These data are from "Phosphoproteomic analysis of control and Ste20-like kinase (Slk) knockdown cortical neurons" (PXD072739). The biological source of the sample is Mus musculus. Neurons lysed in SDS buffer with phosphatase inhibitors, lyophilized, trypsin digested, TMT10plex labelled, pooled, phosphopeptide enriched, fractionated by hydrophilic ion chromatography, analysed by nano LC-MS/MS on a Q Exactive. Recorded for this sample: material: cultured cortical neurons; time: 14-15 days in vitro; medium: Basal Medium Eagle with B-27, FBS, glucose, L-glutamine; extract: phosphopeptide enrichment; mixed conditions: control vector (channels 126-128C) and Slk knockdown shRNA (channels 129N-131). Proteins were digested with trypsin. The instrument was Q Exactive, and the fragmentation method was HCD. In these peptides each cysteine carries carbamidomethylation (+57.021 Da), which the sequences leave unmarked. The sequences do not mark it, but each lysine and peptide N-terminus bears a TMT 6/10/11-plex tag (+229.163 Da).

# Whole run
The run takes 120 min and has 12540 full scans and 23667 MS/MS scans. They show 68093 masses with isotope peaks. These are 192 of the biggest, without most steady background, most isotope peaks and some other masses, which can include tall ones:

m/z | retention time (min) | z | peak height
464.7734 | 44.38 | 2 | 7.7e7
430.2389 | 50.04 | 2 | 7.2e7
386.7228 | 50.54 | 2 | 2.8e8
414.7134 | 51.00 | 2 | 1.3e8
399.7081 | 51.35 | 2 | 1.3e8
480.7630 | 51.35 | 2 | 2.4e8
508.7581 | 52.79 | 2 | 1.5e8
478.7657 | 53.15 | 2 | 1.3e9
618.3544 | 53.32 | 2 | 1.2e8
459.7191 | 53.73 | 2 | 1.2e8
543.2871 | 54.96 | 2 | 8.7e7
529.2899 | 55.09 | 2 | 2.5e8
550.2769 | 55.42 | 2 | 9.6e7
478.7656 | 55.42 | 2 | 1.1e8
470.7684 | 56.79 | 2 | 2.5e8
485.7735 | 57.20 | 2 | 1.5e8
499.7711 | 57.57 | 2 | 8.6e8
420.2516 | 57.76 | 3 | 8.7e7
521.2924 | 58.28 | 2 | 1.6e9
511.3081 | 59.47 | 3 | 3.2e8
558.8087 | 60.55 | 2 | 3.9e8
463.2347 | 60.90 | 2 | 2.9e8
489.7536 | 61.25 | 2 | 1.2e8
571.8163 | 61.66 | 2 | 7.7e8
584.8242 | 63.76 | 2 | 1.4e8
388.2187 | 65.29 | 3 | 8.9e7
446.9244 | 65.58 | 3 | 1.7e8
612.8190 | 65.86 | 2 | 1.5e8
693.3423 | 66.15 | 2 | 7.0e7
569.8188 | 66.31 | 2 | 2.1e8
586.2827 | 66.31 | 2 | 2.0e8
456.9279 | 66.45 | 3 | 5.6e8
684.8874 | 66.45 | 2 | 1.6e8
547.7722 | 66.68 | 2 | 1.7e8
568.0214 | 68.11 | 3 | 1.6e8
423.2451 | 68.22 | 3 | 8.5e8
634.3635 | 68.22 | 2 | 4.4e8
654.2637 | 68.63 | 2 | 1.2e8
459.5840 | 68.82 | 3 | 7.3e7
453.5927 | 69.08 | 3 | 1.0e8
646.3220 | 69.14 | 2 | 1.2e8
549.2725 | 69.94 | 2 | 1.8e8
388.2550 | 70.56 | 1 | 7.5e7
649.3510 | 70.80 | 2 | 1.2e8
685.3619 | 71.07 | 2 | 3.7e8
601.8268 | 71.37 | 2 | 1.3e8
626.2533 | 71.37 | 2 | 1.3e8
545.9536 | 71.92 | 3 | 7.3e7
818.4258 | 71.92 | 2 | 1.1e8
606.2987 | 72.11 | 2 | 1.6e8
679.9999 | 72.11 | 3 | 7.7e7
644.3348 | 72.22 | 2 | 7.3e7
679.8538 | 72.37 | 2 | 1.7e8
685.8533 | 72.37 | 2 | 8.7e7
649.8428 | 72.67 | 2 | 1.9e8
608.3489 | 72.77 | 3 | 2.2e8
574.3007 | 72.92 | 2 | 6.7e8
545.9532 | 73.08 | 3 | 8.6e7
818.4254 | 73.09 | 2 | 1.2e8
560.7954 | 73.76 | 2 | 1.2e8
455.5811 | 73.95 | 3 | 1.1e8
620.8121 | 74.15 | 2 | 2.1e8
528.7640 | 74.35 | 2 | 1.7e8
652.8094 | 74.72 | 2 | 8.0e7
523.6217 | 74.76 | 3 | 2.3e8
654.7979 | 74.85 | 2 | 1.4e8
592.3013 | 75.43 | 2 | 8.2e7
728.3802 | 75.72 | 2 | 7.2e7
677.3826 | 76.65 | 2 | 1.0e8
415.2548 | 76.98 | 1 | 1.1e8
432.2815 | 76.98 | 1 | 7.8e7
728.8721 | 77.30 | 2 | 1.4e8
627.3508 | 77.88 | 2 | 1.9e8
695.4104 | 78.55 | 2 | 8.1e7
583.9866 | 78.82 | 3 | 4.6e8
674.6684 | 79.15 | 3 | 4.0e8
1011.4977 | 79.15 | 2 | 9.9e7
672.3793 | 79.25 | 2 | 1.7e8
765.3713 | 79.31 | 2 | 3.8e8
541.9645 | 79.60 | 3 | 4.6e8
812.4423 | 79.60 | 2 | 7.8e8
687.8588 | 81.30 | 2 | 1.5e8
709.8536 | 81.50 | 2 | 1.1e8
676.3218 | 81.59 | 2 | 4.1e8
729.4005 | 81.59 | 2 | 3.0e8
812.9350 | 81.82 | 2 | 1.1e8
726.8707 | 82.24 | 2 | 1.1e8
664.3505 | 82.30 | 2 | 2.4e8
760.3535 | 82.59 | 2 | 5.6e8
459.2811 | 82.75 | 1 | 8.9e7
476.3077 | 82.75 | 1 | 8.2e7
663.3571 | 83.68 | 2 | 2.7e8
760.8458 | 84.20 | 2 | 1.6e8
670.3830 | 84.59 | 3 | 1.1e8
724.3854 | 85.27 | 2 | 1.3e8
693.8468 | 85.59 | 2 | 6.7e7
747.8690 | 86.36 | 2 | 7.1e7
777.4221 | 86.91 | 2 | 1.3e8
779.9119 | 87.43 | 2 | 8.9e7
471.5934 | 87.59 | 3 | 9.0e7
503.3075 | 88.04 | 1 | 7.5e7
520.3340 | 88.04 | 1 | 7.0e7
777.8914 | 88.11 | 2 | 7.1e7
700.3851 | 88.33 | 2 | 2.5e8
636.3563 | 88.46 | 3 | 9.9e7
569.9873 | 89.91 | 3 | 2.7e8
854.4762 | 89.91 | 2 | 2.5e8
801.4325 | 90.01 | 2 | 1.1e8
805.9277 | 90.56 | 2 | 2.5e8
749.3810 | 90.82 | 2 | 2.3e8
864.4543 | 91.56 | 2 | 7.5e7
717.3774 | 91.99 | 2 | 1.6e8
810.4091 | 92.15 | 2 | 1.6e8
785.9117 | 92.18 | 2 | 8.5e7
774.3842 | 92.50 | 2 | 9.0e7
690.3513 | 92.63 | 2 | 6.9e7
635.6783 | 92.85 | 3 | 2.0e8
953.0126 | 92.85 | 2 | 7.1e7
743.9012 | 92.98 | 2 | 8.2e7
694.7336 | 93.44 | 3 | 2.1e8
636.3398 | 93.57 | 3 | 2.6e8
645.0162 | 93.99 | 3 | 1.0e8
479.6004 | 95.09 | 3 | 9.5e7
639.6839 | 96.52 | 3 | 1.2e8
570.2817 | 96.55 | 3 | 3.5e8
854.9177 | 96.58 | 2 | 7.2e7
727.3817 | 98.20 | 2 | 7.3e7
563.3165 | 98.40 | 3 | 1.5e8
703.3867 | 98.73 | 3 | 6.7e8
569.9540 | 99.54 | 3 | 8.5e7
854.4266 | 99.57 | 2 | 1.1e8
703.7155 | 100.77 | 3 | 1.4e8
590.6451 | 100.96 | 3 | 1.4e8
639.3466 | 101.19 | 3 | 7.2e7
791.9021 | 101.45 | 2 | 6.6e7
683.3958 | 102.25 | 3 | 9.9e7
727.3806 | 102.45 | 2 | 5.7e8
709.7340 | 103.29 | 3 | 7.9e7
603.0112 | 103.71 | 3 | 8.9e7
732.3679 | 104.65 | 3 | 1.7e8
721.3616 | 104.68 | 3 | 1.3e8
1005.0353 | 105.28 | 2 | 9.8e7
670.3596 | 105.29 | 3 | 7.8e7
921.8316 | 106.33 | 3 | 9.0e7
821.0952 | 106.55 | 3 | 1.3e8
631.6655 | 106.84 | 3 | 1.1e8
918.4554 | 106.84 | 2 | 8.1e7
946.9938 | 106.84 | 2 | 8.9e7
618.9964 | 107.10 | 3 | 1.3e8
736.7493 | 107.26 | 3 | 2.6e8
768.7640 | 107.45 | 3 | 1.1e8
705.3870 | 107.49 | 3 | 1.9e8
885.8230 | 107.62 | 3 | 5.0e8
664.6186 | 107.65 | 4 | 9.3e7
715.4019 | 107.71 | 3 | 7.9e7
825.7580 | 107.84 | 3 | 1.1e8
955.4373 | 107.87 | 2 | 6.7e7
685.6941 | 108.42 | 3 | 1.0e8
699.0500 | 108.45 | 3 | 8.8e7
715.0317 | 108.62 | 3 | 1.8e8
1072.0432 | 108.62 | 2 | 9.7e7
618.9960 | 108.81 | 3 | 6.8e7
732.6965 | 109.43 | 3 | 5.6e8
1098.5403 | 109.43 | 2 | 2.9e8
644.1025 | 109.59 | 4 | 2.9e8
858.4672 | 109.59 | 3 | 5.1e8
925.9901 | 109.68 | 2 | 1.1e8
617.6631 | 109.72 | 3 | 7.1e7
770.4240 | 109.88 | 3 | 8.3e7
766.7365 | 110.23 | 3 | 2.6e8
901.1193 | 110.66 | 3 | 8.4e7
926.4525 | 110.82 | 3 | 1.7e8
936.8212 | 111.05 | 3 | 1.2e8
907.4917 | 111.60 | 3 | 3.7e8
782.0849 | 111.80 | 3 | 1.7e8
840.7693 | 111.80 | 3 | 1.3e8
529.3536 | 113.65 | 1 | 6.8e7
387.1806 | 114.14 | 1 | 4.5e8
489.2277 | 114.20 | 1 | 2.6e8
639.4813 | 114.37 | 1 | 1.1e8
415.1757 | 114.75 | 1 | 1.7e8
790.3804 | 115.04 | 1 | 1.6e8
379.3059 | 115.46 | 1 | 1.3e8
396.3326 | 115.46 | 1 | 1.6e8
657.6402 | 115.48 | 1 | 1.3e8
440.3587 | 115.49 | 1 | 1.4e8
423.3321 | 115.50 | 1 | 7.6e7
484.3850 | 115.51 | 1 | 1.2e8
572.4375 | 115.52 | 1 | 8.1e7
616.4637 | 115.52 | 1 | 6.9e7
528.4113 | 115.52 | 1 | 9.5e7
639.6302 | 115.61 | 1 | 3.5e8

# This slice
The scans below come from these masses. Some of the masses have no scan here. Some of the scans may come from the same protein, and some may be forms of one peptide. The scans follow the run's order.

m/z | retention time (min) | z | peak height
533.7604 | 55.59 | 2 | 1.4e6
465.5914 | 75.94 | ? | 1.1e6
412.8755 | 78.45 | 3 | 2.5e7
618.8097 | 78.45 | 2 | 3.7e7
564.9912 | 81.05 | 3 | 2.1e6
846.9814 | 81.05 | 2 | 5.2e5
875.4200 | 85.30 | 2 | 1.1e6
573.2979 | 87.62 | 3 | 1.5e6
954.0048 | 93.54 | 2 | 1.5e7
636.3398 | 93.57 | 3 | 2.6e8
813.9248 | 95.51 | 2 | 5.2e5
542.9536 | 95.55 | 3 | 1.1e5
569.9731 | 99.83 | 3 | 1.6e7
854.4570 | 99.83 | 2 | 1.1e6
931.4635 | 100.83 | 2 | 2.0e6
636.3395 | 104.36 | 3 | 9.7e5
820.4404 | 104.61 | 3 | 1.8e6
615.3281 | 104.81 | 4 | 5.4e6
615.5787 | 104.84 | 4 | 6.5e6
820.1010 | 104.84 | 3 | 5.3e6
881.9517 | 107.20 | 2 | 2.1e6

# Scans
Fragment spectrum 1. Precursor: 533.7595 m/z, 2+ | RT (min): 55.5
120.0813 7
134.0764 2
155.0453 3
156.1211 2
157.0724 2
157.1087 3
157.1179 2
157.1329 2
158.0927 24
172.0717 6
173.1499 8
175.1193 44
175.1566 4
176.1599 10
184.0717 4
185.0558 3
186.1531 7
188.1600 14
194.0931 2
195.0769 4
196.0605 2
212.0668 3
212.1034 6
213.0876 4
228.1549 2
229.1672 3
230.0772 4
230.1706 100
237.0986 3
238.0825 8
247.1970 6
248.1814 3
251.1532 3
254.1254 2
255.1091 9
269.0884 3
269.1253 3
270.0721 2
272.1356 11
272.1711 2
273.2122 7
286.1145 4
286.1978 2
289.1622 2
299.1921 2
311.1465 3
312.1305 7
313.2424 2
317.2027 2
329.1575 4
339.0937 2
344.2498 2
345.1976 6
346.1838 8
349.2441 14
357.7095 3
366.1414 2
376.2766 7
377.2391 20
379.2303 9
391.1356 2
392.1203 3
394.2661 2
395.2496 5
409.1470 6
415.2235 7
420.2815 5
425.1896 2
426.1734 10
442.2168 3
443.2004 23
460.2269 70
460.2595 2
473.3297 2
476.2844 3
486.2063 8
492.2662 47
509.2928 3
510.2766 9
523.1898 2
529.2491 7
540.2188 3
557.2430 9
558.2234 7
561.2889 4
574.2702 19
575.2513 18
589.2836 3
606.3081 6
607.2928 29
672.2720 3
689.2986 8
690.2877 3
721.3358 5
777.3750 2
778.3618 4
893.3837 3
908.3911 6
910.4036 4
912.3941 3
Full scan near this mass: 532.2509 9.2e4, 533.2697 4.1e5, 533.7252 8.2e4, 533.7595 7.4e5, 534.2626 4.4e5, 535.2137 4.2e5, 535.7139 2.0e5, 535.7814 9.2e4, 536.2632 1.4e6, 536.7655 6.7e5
Top candidate: FDN[Deamidated]NGNR
Certainty: 0.99
Peak identities:
intact tag: 230.17
y4: 460.23
b2: 492.27
y1: 175.12
b3: 607.29
y1-NH3: 158.09
y4-NH3: 443.20
b1: 377.24
y5: 575.25
a1: 349.24
y2-NH3: 272.14
y3: 346.18
y5-NH3: 558.22
imm F: 120.08
int. NG: 172.07
b4: 721.34
b5: 778.36
y3-NH3: 329.16
int. N[Deamidated]N: 230.08
int. NGN: 286.11
y6: 690.29
y4-H2O: 442.22
b3-H2O: 589.28
y1-H2O: 157.11
y6-H2O: 672.27
y2: 289.16

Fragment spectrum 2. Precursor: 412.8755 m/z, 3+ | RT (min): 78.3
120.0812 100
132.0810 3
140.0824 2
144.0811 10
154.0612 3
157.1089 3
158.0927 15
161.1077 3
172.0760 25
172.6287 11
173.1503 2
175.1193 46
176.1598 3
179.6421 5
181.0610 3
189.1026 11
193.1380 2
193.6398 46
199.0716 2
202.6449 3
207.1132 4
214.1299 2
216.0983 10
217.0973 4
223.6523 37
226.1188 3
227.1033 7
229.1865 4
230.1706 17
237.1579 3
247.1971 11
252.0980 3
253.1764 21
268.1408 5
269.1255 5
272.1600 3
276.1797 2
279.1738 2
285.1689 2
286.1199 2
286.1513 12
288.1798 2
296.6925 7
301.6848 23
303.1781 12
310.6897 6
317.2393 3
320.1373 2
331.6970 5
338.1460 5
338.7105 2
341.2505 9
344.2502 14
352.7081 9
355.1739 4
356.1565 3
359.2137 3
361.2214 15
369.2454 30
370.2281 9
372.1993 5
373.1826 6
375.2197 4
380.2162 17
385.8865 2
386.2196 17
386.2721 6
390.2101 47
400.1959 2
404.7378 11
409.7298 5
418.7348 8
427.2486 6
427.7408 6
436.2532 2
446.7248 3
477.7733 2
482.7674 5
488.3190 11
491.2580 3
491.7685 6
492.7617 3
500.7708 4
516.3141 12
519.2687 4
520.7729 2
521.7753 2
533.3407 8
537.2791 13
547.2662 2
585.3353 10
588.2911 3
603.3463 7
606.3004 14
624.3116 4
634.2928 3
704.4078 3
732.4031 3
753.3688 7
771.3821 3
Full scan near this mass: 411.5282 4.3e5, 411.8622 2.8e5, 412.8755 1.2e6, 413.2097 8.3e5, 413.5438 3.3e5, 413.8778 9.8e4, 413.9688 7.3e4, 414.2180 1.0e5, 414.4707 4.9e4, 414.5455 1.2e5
Top candidate: RFS[Phospho]FSQR
Certainty: 0.99
Peak identities:
imm F: 120.08
y3: 390.21
y1: 175.12
b1++: 193.64
b3-H3PO4++: 301.68
precursor-H3PO4+++: 380.22
intact tag: 230.17
y1-NH3: 158.09
y5-H3PO4: 606.30
y4: 537.28
y2: 303.18
y2-NH3: 286.15
b2-NH3: 516.31
int. SQ: 216.10
b2: 533.34
b5-H3PO4++: 418.73
y6-H3PO4: 753.37
y3-NH3: 373.18
b1: 386.27
b6-H3PO4++: 482.77
y3-H2O: 372.20
b4-H3PO4++: 375.22
y4-H2O: 519.27
y1-H2O: 157.11
y2-H2O: 285.17

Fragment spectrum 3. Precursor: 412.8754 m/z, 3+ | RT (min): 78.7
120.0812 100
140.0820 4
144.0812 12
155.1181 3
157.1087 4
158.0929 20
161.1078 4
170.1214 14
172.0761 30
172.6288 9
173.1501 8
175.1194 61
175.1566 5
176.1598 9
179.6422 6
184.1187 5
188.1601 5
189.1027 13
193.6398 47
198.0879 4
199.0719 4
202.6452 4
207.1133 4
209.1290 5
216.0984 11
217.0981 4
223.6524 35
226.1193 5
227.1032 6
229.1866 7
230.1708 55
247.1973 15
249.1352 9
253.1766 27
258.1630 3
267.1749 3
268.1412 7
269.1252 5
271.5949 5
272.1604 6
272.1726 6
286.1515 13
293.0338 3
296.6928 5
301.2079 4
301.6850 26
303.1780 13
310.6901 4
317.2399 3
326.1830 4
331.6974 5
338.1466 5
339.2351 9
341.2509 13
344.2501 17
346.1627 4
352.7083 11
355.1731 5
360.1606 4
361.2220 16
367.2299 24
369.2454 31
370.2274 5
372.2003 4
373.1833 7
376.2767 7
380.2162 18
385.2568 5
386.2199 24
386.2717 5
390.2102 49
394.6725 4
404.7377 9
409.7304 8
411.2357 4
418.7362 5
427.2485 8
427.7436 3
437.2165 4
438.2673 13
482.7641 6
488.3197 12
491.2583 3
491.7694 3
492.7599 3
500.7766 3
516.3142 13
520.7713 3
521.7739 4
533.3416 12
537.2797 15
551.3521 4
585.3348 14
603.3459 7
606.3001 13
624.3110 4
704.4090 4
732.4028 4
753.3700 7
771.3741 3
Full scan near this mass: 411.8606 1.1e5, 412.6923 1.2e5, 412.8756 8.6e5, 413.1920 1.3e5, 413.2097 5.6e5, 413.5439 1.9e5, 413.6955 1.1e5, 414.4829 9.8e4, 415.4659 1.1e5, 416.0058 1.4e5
Same precursor as scan 2 and at about the same time. The peaks in common include that scan's b1, b1++, b2, y1, y2, y3 and y4.
Top candidate: RFS[Phospho]FSQR
Certainty: 0.99
Peak identities:
imm F: 120.08
y1: 175.12
intact tag: 230.17
y3: 390.21
b1++: 193.64
b3-H3PO4++: 301.69
y1-NH3: 158.09
precursor-H3PO4+++: 380.22
y4: 537.28
y5-H3PO4: 606.30
b2-NH3: 516.31
y2: 303.18
y2-NH3: 286.15
b2: 533.34
y6-H3PO4: 753.37
y3-NH3: 373.18
b6-H3PO4++: 482.76
b5-H3PO4++: 418.74
b1: 386.27
y3-H2O: 372.20
y1-H2O: 157.11
b2++: 267.17

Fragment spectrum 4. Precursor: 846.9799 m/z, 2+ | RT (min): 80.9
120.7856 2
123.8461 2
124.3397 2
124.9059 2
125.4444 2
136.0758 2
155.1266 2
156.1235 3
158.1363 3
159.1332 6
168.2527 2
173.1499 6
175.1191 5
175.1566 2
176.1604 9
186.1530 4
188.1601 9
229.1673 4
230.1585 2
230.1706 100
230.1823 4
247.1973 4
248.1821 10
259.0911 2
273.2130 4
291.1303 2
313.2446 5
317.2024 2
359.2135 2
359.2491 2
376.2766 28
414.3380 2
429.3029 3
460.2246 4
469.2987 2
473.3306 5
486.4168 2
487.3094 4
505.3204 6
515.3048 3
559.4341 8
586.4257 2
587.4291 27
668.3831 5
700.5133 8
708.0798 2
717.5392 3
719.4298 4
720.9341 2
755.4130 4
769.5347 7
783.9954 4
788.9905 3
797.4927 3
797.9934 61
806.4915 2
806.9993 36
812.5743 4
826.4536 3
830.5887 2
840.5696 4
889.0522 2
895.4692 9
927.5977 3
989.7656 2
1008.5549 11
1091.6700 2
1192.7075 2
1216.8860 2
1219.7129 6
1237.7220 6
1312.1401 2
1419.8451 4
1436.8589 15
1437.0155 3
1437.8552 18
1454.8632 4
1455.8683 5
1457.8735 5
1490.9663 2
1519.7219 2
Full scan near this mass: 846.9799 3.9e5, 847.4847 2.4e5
Top candidate: KLS[Phospho]ASYEK
Certainty: 0.99
Peak identities:
intact tag: 230.17
precursor-H3PO4++: 797.99
y1: 376.28
b1: 587.43
b5-NH3: 1008.55
y6-H3PO4: 895.47
a1: 559.43
b2: 700.51
b3-H3PO4: 769.53
y2: 505.32
b7-H3PO4: 1219.71
y3: 668.38
y4: 755.41
b4-H3PO4: 840.57
y2-H2O: 487.31
y5: 826.45
b5-H3PO4: 927.60
imm Y: 136.08
y1-NH3: 359.25

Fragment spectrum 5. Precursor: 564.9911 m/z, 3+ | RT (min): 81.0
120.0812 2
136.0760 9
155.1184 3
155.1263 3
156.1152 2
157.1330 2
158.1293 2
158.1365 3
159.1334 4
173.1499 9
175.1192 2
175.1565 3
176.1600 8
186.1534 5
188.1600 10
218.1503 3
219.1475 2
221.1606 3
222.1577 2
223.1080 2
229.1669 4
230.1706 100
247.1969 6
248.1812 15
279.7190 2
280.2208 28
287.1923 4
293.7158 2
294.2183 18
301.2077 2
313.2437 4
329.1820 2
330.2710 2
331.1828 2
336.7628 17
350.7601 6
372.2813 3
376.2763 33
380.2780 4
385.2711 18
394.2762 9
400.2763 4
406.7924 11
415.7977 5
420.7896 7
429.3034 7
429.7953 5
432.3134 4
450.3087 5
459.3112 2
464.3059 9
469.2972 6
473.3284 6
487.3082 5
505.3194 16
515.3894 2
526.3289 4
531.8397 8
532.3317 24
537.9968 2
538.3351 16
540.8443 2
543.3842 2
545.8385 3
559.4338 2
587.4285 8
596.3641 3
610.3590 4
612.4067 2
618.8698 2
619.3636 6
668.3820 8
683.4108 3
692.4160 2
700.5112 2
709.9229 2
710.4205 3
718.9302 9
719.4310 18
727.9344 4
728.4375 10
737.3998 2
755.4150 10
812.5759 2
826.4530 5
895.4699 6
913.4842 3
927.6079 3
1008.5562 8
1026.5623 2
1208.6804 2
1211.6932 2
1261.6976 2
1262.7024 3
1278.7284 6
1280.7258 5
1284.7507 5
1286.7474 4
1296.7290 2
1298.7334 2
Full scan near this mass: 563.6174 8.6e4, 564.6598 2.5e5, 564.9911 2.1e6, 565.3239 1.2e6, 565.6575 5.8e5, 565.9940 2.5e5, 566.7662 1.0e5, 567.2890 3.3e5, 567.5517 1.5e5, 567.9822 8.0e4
The same neutral mass as scan 4, at another charge and at about the same time. Shared peaks include scan 4's b1, b2, y1, y2, y3, y4 and y5.
Top candidate: KLS[Phospho]ASYEK
Certainty: 0.99
Peak identities:
intact tag: 230.17
y1: 376.28
precursor-H3PO4+++: 532.33
b3-H3PO4++: 385.27
b1++: 294.22
y2: 505.32
y4: 755.42
imm Y: 136.08
b5-H3PO4++: 464.31
b5-NH3: 1008.56
y3: 668.38
b1: 587.43
b4-H3PO4++: 420.79
b2++: 350.76
y6-H3PO4: 895.47
y2-H2O: 487.31
y5: 826.45
b7-H3PO4++: 610.36
b6-H3PO4++: 545.84
b5-H3PO4: 927.61
b2: 700.51
a1: 559.43
y4-H2O: 737.40

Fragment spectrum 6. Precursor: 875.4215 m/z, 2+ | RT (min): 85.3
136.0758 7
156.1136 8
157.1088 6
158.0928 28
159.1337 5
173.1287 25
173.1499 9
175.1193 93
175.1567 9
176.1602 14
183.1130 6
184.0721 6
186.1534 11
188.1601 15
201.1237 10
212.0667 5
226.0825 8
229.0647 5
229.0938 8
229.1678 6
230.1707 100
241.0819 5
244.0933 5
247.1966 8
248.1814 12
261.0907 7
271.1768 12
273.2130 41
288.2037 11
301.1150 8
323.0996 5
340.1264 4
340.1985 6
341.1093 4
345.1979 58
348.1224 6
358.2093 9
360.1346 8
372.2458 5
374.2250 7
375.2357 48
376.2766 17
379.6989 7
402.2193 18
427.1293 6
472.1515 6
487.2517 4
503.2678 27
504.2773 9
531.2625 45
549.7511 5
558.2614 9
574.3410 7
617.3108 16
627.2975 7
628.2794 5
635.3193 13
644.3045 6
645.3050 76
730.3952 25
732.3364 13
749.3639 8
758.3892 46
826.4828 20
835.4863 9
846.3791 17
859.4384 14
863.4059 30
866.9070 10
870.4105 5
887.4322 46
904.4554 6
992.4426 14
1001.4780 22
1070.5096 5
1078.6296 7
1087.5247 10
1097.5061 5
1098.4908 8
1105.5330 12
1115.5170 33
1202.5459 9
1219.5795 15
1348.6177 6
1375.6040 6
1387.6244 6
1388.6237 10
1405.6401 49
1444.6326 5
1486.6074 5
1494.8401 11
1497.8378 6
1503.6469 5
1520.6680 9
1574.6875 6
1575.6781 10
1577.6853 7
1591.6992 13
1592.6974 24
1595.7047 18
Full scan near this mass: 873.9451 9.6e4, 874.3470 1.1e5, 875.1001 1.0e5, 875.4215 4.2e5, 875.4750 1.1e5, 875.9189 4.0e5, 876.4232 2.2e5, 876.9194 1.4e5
Top candidate: DGENLENNMESLR
Certainty: 0.99
Peak identities:
intact tag: 230.17
y1: 175.12
b4: 645.31
b1: 345.20
y12: 1405.64
y3: 375.24
b6: 887.43
b5: 758.39
b3: 531.26
b8: 1115.52
y7: 863.41
y1-NH3: 158.09
a3: 503.27
a5: 730.40
int. SL-CO: 173.13
b7: 1001.48
b2: 402.22
y7-NH3: 846.38
y5-H2O: 617.31
y10: 1219.58
a6: 859.44
y8: 992.44
y6-NH3: 732.34
y5: 635.32
y9: 1105.53
y2-NH3: 271.18
y2: 288.20
y12-NH3: 1388.62
precursor-NH3++: 866.91
y9-H2O: 1087.52
int. SL: 201.12
y4: 504.28
y3-NH3: 358.21
y10-NH3: 1202.55
int. NN: 229.09
int. EN-H2O: 226.08
int. GEN: 301.12
int. NNM: 360.13
y6: 749.36
b8-NH3: 1098.49
int. ME: 261.09
b4-H2O: 627.30
a2: 374.23
y11: 1348.62
int. SL-H2O: 183.11
b10: 1375.60
y1-H2O: 157.11
int. MES: 348.12
y12-H2O: 1387.62
b4-NH3: 628.28
b11-H2O: 1444.63
b8-H2O: 1097.51
int. EN: 244.09
b6-NH3: 870.41
y4-NH3: 487.25

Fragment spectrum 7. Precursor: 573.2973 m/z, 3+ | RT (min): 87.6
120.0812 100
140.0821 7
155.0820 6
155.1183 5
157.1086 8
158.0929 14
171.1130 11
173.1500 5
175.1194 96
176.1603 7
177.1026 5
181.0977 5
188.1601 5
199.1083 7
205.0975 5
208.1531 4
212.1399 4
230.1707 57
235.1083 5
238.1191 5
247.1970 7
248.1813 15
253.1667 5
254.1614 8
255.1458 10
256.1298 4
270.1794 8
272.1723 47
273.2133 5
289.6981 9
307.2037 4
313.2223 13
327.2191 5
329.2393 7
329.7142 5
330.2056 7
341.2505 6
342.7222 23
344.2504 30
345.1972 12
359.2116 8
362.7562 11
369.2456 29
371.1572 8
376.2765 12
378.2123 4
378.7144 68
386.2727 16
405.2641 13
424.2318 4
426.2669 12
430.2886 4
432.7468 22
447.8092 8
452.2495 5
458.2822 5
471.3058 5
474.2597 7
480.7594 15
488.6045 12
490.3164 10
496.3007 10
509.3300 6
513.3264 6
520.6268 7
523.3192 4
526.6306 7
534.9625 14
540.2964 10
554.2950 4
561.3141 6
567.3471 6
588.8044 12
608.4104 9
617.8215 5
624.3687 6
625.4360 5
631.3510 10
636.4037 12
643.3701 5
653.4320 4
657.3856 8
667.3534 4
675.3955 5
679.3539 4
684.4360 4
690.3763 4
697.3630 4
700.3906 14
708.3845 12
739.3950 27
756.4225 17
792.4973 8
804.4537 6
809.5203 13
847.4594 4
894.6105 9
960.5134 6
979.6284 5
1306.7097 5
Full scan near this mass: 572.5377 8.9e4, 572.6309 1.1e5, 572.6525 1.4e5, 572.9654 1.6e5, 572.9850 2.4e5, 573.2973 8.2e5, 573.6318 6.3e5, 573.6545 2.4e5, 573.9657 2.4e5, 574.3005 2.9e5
Top candidate: RPTGDFGFS[Phospho]LRR
Certainty: 0.99
Peak identities:
imm F: 120.08
y1: 175.12
b5++: 378.71
intact tag: 230.17
b5-NH3: 739.40
y7-H3PO4++: 432.75
b5: 756.42
b1: 386.27
b7++: 480.76
y1-NH3: 158.09
b9-H3PO4++: 588.80
y6-H3PO4++: 359.21
int. PTGD: 371.16
y1-H2O: 157.11
b7: 960.51
b3-NH3: 567.35
b4-NH3: 624.37
y4-H3PO4: 513.33
int. PTG-H2O: 238.12
b6++: 452.25
y11-H3PO4++: 617.82
b8++: 554.30
int. PTG: 256.13

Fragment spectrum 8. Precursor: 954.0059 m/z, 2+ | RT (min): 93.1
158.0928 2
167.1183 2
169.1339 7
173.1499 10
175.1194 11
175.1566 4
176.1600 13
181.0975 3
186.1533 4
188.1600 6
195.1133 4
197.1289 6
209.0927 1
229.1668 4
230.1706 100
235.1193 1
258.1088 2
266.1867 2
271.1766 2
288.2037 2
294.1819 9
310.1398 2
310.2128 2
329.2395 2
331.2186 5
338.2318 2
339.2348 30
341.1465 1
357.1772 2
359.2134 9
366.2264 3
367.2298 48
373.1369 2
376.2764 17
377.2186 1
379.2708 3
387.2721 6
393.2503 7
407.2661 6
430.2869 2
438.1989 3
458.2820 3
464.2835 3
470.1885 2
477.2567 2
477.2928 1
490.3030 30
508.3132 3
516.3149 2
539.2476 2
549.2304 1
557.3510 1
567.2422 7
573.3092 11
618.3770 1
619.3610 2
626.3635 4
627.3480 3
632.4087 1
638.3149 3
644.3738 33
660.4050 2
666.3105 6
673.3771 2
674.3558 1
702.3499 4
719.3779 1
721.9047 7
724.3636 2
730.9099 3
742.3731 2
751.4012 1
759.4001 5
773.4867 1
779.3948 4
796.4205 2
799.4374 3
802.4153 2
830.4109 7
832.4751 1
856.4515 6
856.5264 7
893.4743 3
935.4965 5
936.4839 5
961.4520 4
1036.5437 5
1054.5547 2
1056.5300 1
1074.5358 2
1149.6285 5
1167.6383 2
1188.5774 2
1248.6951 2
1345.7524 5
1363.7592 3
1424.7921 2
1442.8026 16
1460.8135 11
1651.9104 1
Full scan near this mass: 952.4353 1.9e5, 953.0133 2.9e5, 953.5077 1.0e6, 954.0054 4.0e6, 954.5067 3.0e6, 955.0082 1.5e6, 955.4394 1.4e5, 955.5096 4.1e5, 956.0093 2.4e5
Top candidate: HPPVLT[Phospho]PPDQEVIR
Certainty: 0.99
Peak identities:
intact tag: 230.17
b1: 367.23
y5: 644.37
a1: 339.23
y13-H3PO4: 1442.80
y1: 175.12
int. PPV: 294.18
b6-H3PO4: 856.53
y13-H3PO4++: 721.90
int. PPDQE: 567.24
y7: 856.45
int. PPDQEV: 666.31
y3: 387.27
int. PPVL: 407.27
y12-H3PO4: 1345.75
y10-H3PO4: 1149.63
b6-H2O: 936.48
y6: 759.40
y8-H2O: 935.50
y9-H3PO4: 1036.54
y5-H2O: 626.36
y5-NH3: 627.35
int. PPDQ: 438.20
b2: 464.28
y6-NH3: 742.37
y8++: 477.26
y11-H3PO4: 1248.70
b4: 660.41
int. PPD: 310.14
y1-NH3: 158.09
y12-H3PO4++: 673.38
y2-NH3: 271.18
int. QEV: 357.18
y2: 288.20
int. PDQE: 470.19
int. DQE: 373.14
y4: 516.31
int. PVL: 310.21
a4: 632.41
int. PDQ: 341.15
b7-H3PO4++: 477.29
b5: 773.49
Probably co-isolated: EVDEQMLNVQNK, charge 2, m/z 953.01; its peaks: y1 376.28, b2 458.28, b3 573.31, y3 618.38, b4 702.35, b5 830.41, b6 961.45, b7 1074.54, b8 1188.58

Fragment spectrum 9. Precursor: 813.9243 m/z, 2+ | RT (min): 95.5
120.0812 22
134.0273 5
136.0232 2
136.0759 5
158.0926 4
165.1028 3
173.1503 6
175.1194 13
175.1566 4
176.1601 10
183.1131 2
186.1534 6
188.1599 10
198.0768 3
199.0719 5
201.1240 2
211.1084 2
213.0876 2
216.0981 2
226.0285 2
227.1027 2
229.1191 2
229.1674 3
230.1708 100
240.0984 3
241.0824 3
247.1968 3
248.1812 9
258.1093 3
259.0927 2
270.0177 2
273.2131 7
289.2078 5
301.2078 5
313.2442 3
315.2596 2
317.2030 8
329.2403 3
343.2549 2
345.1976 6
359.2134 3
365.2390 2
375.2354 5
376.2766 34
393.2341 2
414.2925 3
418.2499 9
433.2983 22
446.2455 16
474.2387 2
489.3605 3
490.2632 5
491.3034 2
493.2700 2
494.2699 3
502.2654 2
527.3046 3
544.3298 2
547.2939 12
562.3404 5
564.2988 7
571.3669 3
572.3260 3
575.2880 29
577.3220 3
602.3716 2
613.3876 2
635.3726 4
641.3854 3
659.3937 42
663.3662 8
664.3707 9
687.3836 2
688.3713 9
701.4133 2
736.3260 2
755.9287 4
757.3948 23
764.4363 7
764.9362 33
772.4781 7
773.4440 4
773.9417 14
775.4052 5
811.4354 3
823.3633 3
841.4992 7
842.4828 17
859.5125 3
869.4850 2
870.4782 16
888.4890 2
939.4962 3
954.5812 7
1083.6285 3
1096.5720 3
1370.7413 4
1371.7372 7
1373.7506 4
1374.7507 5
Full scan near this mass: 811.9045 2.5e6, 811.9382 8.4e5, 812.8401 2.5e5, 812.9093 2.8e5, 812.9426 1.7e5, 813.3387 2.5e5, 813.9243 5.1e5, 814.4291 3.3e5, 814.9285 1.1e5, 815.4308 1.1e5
Top candidate: SEELS[Phospho]LPEGK
Certainty: 0.99
Peak identities:
intact tag: 230.17
y4: 659.39
y1: 376.28
precursor-H3PO4++: 764.94
b3: 575.29
b5-H3PO4: 757.39
y2: 433.30
b2: 446.25
b6-H3PO4: 870.48
a3: 547.29
b4: 688.37
a2: 418.25
b1: 317.20
y6-H3PO4: 841.50
y7-H3PO4: 954.58
y5: 772.48
y3: 562.34
a1: 289.21
y8-H3PO4: 1083.63
y4-H2O: 641.39
b8-H3PO4: 1096.57
y3-H2O: 544.33

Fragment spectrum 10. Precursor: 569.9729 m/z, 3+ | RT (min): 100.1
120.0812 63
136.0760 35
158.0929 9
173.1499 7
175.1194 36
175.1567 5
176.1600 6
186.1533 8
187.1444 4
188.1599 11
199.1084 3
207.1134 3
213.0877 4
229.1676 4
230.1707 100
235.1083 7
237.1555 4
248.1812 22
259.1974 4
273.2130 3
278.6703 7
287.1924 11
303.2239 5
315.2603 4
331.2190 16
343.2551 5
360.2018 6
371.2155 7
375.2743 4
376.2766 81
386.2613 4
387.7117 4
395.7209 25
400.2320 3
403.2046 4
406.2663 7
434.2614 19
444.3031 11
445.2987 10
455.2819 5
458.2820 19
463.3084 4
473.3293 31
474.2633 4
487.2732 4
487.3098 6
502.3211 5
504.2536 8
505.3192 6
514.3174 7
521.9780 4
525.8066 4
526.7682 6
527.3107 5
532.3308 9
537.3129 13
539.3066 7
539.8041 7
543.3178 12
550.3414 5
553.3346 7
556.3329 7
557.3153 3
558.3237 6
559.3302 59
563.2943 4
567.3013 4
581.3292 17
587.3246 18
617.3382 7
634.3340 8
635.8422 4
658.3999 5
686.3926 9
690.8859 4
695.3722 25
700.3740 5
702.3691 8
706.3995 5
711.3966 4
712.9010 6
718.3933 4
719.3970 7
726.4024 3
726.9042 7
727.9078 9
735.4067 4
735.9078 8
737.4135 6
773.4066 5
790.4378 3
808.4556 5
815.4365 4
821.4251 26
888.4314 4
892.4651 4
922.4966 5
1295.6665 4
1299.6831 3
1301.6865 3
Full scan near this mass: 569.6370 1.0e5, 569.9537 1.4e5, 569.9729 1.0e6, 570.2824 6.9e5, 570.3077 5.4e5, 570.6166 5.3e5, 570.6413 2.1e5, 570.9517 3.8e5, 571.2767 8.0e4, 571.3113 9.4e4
Top candidate: GFFNLNRS[Phospho]SK
Certainty: 0.85
Other candidates: GFFNLNRSS[Phospho]K [0.15]
Positional isomers that this scan does not fully resolve.
Peak identities for the first candidate:
intact tag: 230.17
y1: 376.28
imm F: 120.08
b4: 695.37
y6-H3PO4++: 458.28
b2: 434.26
b3: 581.33
precursor-H3PO4+++: 537.31
b1: 287.19
y2-H2O: 445.30
y3-H3PO4: 532.33
b7++: 539.80
a3: 553.33
a2: 406.27
b5: 808.46
b6: 922.50
y2: 463.31
a1: 259.20
Probably co-isolated: IDEVEEM[Oxidation]LTNNR, charge 3, m/z 569.95; its peaks: y1 175.12, y3 403.20, y4 504.25, b3 587.32, y5 617.34, b4 686.39, b5 815.44

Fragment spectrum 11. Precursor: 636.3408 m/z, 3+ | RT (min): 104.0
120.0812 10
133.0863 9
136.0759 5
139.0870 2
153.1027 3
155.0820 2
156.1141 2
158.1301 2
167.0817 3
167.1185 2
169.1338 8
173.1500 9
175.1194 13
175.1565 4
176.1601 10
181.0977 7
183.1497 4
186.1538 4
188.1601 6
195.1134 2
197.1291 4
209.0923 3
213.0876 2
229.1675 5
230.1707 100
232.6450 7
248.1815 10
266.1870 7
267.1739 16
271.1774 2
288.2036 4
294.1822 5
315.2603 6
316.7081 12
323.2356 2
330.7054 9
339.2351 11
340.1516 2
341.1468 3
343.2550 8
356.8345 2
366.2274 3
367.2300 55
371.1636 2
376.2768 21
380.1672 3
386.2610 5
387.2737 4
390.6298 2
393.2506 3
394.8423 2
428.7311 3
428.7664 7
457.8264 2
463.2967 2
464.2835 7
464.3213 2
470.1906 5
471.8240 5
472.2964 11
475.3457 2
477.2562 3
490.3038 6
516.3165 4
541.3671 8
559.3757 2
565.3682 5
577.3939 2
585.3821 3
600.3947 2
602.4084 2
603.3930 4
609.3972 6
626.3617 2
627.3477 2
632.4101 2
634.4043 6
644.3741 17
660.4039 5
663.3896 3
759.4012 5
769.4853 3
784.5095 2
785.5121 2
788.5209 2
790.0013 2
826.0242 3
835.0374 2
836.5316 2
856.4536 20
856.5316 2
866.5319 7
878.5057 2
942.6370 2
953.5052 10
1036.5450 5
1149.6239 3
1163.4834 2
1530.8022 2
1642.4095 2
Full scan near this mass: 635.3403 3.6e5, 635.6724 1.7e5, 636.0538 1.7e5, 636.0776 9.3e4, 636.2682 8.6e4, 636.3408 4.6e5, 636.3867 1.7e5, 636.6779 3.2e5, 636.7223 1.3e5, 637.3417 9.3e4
Same neutral mass as scan 8, in a different charge state, but 11 min later. The peaks in common include that scan's y1, y2, y3, y4, y5, y6, y7 and y8++.
Top candidate: HPPVLT[Phospho]PPDQEVIR
Certainty: 0.99
Peak identities:
intact tag: 230.17
b1: 367.23
y7: 856.45
y5: 644.37
y1: 175.12
a1: 339.24
y8: 953.51
b4++: 330.71
b2++: 232.65
b6-H3PO4++: 428.77
b2: 464.28
b4: 660.40
int. PDQE: 470.19
int. PPV: 294.18
y9-H3PO4: 1036.55
y6: 759.40
y4: 516.32
y3: 387.27
y2: 288.20
y7++: 428.73
int. PDQ: 341.15
y8++: 477.26
y10-H3PO4: 1149.62
b6-H3PO4: 856.53
a4: 632.41
y2-NH3: 271.18
y5-H2O: 626.36
y5-NH3: 627.35

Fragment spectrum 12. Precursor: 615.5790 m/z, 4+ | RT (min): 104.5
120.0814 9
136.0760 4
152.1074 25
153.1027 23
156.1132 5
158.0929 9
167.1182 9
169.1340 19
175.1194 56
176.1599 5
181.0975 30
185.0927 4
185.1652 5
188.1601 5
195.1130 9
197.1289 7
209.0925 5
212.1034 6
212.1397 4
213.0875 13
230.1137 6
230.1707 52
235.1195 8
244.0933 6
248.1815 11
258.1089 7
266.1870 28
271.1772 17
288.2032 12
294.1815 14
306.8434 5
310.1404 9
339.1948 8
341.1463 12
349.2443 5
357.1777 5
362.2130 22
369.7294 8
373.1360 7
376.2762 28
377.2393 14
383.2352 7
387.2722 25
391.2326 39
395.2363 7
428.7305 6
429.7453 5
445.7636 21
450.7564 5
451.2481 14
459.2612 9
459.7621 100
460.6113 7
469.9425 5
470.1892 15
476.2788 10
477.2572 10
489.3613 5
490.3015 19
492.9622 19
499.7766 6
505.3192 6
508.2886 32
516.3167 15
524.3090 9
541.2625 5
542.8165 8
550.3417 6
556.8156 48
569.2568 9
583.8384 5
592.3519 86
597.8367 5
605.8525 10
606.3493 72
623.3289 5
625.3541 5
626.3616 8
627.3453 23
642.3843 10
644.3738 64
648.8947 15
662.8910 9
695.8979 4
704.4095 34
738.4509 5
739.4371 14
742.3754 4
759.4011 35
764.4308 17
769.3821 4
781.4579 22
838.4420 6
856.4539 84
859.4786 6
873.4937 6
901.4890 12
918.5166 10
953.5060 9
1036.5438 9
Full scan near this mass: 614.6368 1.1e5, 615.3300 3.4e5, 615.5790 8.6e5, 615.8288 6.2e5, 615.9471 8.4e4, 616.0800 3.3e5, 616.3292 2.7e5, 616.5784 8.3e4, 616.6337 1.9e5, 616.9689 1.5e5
Top candidate: FFTRHPPVLT[Phospho]PPDQEVIR via the M+1 peak
Certainty: 0.99
Peak identities:
b5++: 459.76
y7: 856.45
b8++: 606.35
y5: 644.37
y1: 175.12
intact tag: 230.17
b7++: 556.82
b4++: 391.23
y6: 759.40
b10-H3PO4++: 704.41
b6++: 508.29
y3: 387.27
y5-NH3: 627.35
b4: 781.46
int. PV-CO: 169.13
y2-NH3: 271.18
b4-NH3: 764.43
int. PDQE: 470.19
y4: 516.32
int. PPV: 294.18
b1: 377.24
b5-NH3++: 451.25
int. PD: 213.09
b5-NH3: 901.49
y2: 288.20
int. PDQ: 341.15
b5: 918.52
y8++: 477.26
y9-H3PO4: 1036.54
b2: 524.31
int. PPD: 310.14
y8: 953.51
int. PP: 195.11
y1-NH3: 158.09
b9++: 662.89
int. PDQEV: 569.26
imm F: 120.08
int. PP-CO: 167.12
int. HP: 235.12
y5-H2O: 626.36
b6+++: 339.19
int. QE: 258.11
int. PV: 197.13
int. DQE: 373.14
y7++: 428.73
b6-NH3++: 499.78
y7-H2O: 838.44
int. QE-CO: 230.11
int. DQ: 244.09
b5+++: 306.84
b3: 625.35
b8-NH3++: 597.84
int. QEV: 357.18
a1: 349.24
b5-H2O++: 450.76
y6-NH3: 742.38
int. PD-CO: 185.09

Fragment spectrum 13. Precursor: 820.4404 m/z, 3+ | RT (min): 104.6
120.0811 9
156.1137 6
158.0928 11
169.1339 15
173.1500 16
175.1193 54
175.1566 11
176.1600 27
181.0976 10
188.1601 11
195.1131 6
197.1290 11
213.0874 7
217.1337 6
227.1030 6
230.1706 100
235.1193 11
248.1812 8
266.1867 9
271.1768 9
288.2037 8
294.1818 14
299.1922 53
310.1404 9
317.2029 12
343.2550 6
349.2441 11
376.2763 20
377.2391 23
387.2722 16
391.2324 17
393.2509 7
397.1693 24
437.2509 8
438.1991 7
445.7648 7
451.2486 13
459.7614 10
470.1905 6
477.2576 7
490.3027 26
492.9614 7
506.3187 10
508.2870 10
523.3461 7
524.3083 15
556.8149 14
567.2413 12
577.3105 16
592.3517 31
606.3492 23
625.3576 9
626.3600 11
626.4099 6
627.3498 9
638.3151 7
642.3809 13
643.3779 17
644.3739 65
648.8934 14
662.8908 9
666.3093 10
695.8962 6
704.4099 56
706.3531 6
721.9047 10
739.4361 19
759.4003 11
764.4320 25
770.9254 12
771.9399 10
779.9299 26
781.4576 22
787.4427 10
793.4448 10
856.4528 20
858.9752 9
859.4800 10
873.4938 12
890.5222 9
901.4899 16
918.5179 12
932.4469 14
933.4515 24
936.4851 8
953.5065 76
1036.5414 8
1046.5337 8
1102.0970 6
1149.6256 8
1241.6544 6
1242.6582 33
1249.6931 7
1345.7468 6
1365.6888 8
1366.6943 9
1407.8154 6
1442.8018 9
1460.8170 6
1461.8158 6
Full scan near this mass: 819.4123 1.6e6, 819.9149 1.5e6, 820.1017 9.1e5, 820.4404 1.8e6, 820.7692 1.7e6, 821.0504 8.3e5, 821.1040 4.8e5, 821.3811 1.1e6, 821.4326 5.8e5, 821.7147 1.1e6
Top candidate: FFTRHPPVLT[Phospho]PPDQEVIR via the M+1 peak
Certainty: 0.99
Peak identities:
intact tag: 230.17
y8: 953.51
y5: 644.37
b10-H3PO4++: 704.41
y1: 175.12
b4-NH3: 764.43
b8++: 606.35
b1: 377.24
b4: 781.46
y7: 856.45
b4++: 391.23
y3: 387.27
b5-NH3: 901.49
int. PV-CO: 169.13
b2: 524.31
int. PPV: 294.18
b7++: 556.81
b5-NH3++: 451.25
b5: 918.52
int. PPDQE: 567.24
a1: 349.24
int. PV: 197.13
y6: 759.40
y1-NH3: 158.09
y5-H2O: 626.36
int. HP: 235.12
precursor-H3PO4+++: 787.44
b13-H3PO4++ M+1: 859.48
y13-H3PO4++: 721.90
int. PPDQEV: 666.31
b6++: 508.29
b5++: 459.76
y13-H3PO4: 1442.80
y5-NH3: 627.35
imm F: 120.08
b9++: 662.89
y2-NH3: 271.18
int. PPD: 310.14
b3: 625.36
a5: 890.52
b13-H3PO4++: 858.98
y10-H3PO4: 1149.63
y8-NH3: 936.49
y2: 288.20
y9-H3PO4: 1036.54
y8++: 477.26
int. PD: 213.09
int. PPDQ: 438.20
y12-H3PO4: 1345.75
b10-H3PO4: 1407.82
int. PP: 195.11
int. PDQE: 470.19

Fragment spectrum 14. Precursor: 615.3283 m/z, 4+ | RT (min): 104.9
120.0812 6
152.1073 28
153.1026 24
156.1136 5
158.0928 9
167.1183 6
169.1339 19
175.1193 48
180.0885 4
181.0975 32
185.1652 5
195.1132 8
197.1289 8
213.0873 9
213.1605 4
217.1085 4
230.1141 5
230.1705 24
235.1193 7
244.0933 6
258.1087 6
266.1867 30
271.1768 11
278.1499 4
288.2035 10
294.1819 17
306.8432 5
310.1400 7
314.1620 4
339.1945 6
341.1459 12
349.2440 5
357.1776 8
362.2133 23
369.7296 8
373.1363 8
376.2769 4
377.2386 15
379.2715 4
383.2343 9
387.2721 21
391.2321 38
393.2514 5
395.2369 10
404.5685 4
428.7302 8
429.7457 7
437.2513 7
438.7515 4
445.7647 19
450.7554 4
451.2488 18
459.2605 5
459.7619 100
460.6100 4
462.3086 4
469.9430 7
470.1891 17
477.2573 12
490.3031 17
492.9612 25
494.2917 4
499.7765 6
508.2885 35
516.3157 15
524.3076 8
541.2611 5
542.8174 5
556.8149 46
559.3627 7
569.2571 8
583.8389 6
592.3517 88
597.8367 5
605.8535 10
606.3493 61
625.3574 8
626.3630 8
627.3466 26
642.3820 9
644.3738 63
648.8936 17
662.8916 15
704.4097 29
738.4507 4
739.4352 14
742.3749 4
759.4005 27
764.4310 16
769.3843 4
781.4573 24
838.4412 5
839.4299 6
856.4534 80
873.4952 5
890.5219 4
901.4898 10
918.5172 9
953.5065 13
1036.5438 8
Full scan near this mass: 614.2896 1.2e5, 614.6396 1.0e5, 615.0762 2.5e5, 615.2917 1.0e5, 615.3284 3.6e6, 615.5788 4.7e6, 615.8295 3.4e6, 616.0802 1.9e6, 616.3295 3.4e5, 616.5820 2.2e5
Against scan 11, this peptide measures about 551.28 Da heavier. The peaks in common include scan 11's y3, y4, y5, y6, y7, y7++, y8 and y8++. Shifted by that mass, divided by the ion's charge: that scan's b1 to 918.52 (b5 here), b2++ to 508.29 (b6++ here), b4++ to 606.35 (b8++ here).
Top candidate: FFTRHPPVLT[Phospho]PPDQEVIR
Certainty: 0.99
Peak identities:
b5++: 459.76
y7: 856.45
y5: 644.37
b8++: 606.35
y1: 175.12
b7++: 556.81
b4++: 391.23
b6++: 508.29
b10-H3PO4++: 704.41
y6: 759.40
y5-NH3: 627.35
intact tag: 230.17
b4: 781.46
y3: 387.27
int. PV-CO: 169.13
b5-NH3++: 451.25
int. PPV: 294.18
int. PDQE: 470.19
b4-NH3: 764.43
b1: 377.24
y4: 516.32
b9++: 662.89
y8: 953.51
int. PDQ: 341.15
y8++: 477.26
y2-NH3: 271.18
y2: 288.20
b5-NH3: 901.49
b5: 918.52
y1-NH3: 158.09
int. PD: 213.09
int. DQE: 373.14
b2: 524.31
int. PDQEV: 569.26
y5-H2O: 626.36
int. PV: 197.13
y7++: 428.73
int. QEV: 357.18
y9-H3PO4: 1036.54
b3: 625.36
int. PP: 195.11
int. HP: 235.12
int. PPD: 310.14
int. DQ: 244.09
int. PP-CO: 167.12
b6+++: 339.19
int. QE: 258.11
y14++: 839.43
b6-NH3++: 499.78
imm F: 120.08
b8-NH3++: 597.84
b5+++: 306.84
a1: 349.24
int. QE-CO: 230.11
y7-H2O: 838.44
int. VL-CO: 185.17
b8+++: 404.57
b5-H2O++: 450.76
y6-NH3: 742.37
a5: 890.52
int. VL: 213.16

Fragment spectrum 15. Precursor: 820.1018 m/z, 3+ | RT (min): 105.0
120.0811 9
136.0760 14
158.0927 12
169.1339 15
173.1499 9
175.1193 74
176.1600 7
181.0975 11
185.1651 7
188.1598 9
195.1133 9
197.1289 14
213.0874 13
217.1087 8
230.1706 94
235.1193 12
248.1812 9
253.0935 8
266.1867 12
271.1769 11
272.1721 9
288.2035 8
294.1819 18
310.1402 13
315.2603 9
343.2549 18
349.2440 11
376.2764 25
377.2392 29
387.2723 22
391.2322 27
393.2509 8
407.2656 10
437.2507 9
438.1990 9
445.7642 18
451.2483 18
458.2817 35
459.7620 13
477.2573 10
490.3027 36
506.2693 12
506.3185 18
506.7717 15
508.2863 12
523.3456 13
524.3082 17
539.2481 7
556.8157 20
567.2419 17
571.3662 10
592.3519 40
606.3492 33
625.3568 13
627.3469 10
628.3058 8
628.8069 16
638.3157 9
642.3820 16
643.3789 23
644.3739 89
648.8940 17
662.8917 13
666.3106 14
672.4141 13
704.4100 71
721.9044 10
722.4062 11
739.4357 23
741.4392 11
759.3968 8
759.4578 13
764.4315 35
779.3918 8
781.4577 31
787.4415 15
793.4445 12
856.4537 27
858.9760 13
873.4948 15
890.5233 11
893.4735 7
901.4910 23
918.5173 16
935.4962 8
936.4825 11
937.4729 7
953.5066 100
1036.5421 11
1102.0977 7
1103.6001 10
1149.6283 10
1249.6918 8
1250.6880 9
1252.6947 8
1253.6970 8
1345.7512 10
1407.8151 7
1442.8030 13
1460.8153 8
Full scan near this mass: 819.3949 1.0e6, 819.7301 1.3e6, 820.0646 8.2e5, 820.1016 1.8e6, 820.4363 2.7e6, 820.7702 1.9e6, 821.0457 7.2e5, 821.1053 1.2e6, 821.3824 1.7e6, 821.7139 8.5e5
Same neutral mass as scan 14, in a different charge state and at about the same time. The peaks in common include scan 14's y1, y2, y3, y5, y6, y7, y8 and y8++.
Top candidate: FFTRHPPVLT[Phospho]PPDQEVIR
Certainty: 0.99
Peak identities:
y8: 953.51
intact tag: 230.17
y5: 644.37
y1: 175.12
b10-H3PO4++: 704.41
b4-NH3: 764.43
b8++: 606.35
b4: 781.46
b1: 377.24
b4++: 391.23
y7: 856.45
b5-NH3: 901.49
y3: 387.27
b7++: 556.82
b5-NH3++: 451.25
int. PPV: 294.18
int. PPDQE: 567.24
b2: 524.31
b5: 918.52
int. PV-CO: 169.13
precursor-H3PO4+++: 787.44
int. PV: 197.13
int. PPDQEV: 666.31
b5++: 459.76
y13-H3PO4: 1442.80
b3: 625.36
b13-H3PO4++: 858.98
int. PD: 213.09
b9++: 662.89
int. PPD: 310.14
y1-NH3: 158.09
int. HP: 235.12
b6++: 508.29
y2-NH3: 271.18
a1: 349.24
y8-NH3: 936.48
y13-H3PO4++ M+1: 722.41
y9-H3PO4: 1036.54
a5: 890.52
y10-H3PO4: 1149.63
y8++: 477.26
y12-H3PO4: 1345.75
y13-H3PO4++: 721.90
y5-NH3: 627.35
int. PPVL: 407.27
int. PPDQ: 438.20
int. PP: 195.11
imm F: 120.08
y6: 759.40
y8-H2O: 935.50
y2: 288.20
b10-H3PO4: 1407.82

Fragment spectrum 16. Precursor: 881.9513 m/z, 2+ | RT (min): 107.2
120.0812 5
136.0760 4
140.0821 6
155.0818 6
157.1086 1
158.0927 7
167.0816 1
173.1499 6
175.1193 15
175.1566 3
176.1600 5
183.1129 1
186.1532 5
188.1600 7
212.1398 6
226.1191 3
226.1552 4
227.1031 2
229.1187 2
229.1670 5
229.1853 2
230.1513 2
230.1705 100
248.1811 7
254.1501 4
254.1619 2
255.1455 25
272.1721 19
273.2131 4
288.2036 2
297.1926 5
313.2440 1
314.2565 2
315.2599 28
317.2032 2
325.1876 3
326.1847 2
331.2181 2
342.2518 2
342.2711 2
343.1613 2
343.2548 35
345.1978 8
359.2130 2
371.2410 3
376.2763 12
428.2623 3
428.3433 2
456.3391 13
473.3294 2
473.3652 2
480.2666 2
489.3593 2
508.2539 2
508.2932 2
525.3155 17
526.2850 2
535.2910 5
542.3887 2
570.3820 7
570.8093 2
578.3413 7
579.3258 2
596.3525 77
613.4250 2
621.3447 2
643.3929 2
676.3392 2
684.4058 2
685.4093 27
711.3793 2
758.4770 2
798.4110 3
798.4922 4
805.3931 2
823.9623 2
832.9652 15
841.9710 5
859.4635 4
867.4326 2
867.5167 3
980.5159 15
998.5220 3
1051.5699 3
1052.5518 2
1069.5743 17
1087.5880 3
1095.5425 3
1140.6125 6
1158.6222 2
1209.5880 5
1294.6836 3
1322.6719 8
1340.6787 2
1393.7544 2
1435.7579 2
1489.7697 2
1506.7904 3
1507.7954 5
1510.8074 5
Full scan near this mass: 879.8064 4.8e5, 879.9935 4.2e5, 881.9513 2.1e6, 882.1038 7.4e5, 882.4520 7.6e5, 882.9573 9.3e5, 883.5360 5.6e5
Top candidate: ILNDLS[Phospho]SDAPGVPR
Certainty: 0.95
Peak identities:
intact tag: 230.17
y6: 596.35
b1: 343.25
a1: 315.26
b4: 685.41
y2-NH3: 255.15
y2: 272.17
y5: 525.32
b8-H3PO4: 1069.57
y10-H3PO4: 980.52
y1: 175.12
precursor-H3PO4++: 832.97
b2: 456.34
y13-H3PO4: 1322.67
b3: 570.38
y1-NH3: 158.09
int. PG: 155.08
b9-H3PO4: 1140.61
y12-H3PO4: 1209.59
b5: 798.49
int. PGV: 254.15
y4: 428.26
y8: 798.41
int. APG: 226.12
int. APGV: 325.19
b11-H3PO4: 1294.68
y3: 371.24
y11-H3PO4: 1095.54
b6-H3PO4: 867.52
y9-H3PO4: 867.43
int. LND: 343.16
y6-NH3: 579.33
y5-NH3: 508.29
a3: 542.39
a2: 428.34
y7: 711.38
y2-H2O: 254.16
int. DL: 229.12
b12-H3PO4: 1393.75
y1-H2O: 157.11

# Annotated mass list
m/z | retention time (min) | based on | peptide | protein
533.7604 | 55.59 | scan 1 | FDN[Deamidated]NGNR | Prkcb (or a close relative)
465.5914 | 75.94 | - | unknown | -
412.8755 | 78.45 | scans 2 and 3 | RFS[Phospho]FSQR | Myo18a
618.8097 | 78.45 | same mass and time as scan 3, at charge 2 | RFS[Phospho]FSQR | Myo18a
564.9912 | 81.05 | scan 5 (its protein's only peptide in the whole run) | KLS[Phospho]ASYEK | Btrc (rests on one peptide)
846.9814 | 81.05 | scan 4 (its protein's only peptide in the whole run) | KLS[Phospho]ASYEK | Btrc (rests on one peptide)
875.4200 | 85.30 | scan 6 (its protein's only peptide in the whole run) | DGENLENNMESLR | Rasa3 (rests on one peptide)
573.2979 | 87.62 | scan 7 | RPTGDFGFS[Phospho]LRR | Myo18a
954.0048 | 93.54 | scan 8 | HPPVLT[Phospho]PPDQEVIR | Prkcb
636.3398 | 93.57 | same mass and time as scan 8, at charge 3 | HPPVLT[Phospho]PPDQEVIR | Prkcb
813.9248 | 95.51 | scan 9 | SEELS[Phospho]LPEGK | Myo18a
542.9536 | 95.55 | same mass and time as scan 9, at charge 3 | SEELS[Phospho]LPEGK | Myo18a
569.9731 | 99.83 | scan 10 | GFFNLNRS[Phospho]SK (site uncertain) | Myo18a
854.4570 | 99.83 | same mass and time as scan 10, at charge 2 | GFFNLNRS[Phospho]SK (site uncertain) | Myo18a
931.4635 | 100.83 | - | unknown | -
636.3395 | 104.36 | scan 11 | HPPVLT[Phospho]PPDQEVIR | Prkcb
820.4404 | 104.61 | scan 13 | FFTRHPPVLT[Phospho]PPDQEVIR via the M+1 peak | Prkcb
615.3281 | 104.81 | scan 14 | FFTRHPPVLT[Phospho]PPDQEVIR | Prkcb
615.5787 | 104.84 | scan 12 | FFTRHPPVLT[Phospho]PPDQEVIR via the M+1 peak | Prkcb
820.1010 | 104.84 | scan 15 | FFTRHPPVLT[Phospho]PPDQEVIR | Prkcb
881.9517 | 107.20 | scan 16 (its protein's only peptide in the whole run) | ILNDLS[Phospho]SDAPGVPR | Creb1 (rests on one peptide)

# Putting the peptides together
- Scans 1, 8, 11, 12, 13, 14 and 15: 3 peptides of Isoform Beta-II of Protein kinase C beta type (Prkcb, P68404-2). These scans cover residues 328-334 and 632-649 of its 673 residues. 1 of the peptides could also come from a close relative.
- Scans 2, 3, 7, 9 and 10: 4 peptides of Unconventional myosin-XVIIIa (Myo18a, Q9JMH9). These scans cover residues 44-53, 138-144, 226-237 and 368-377 of its 2050 residues.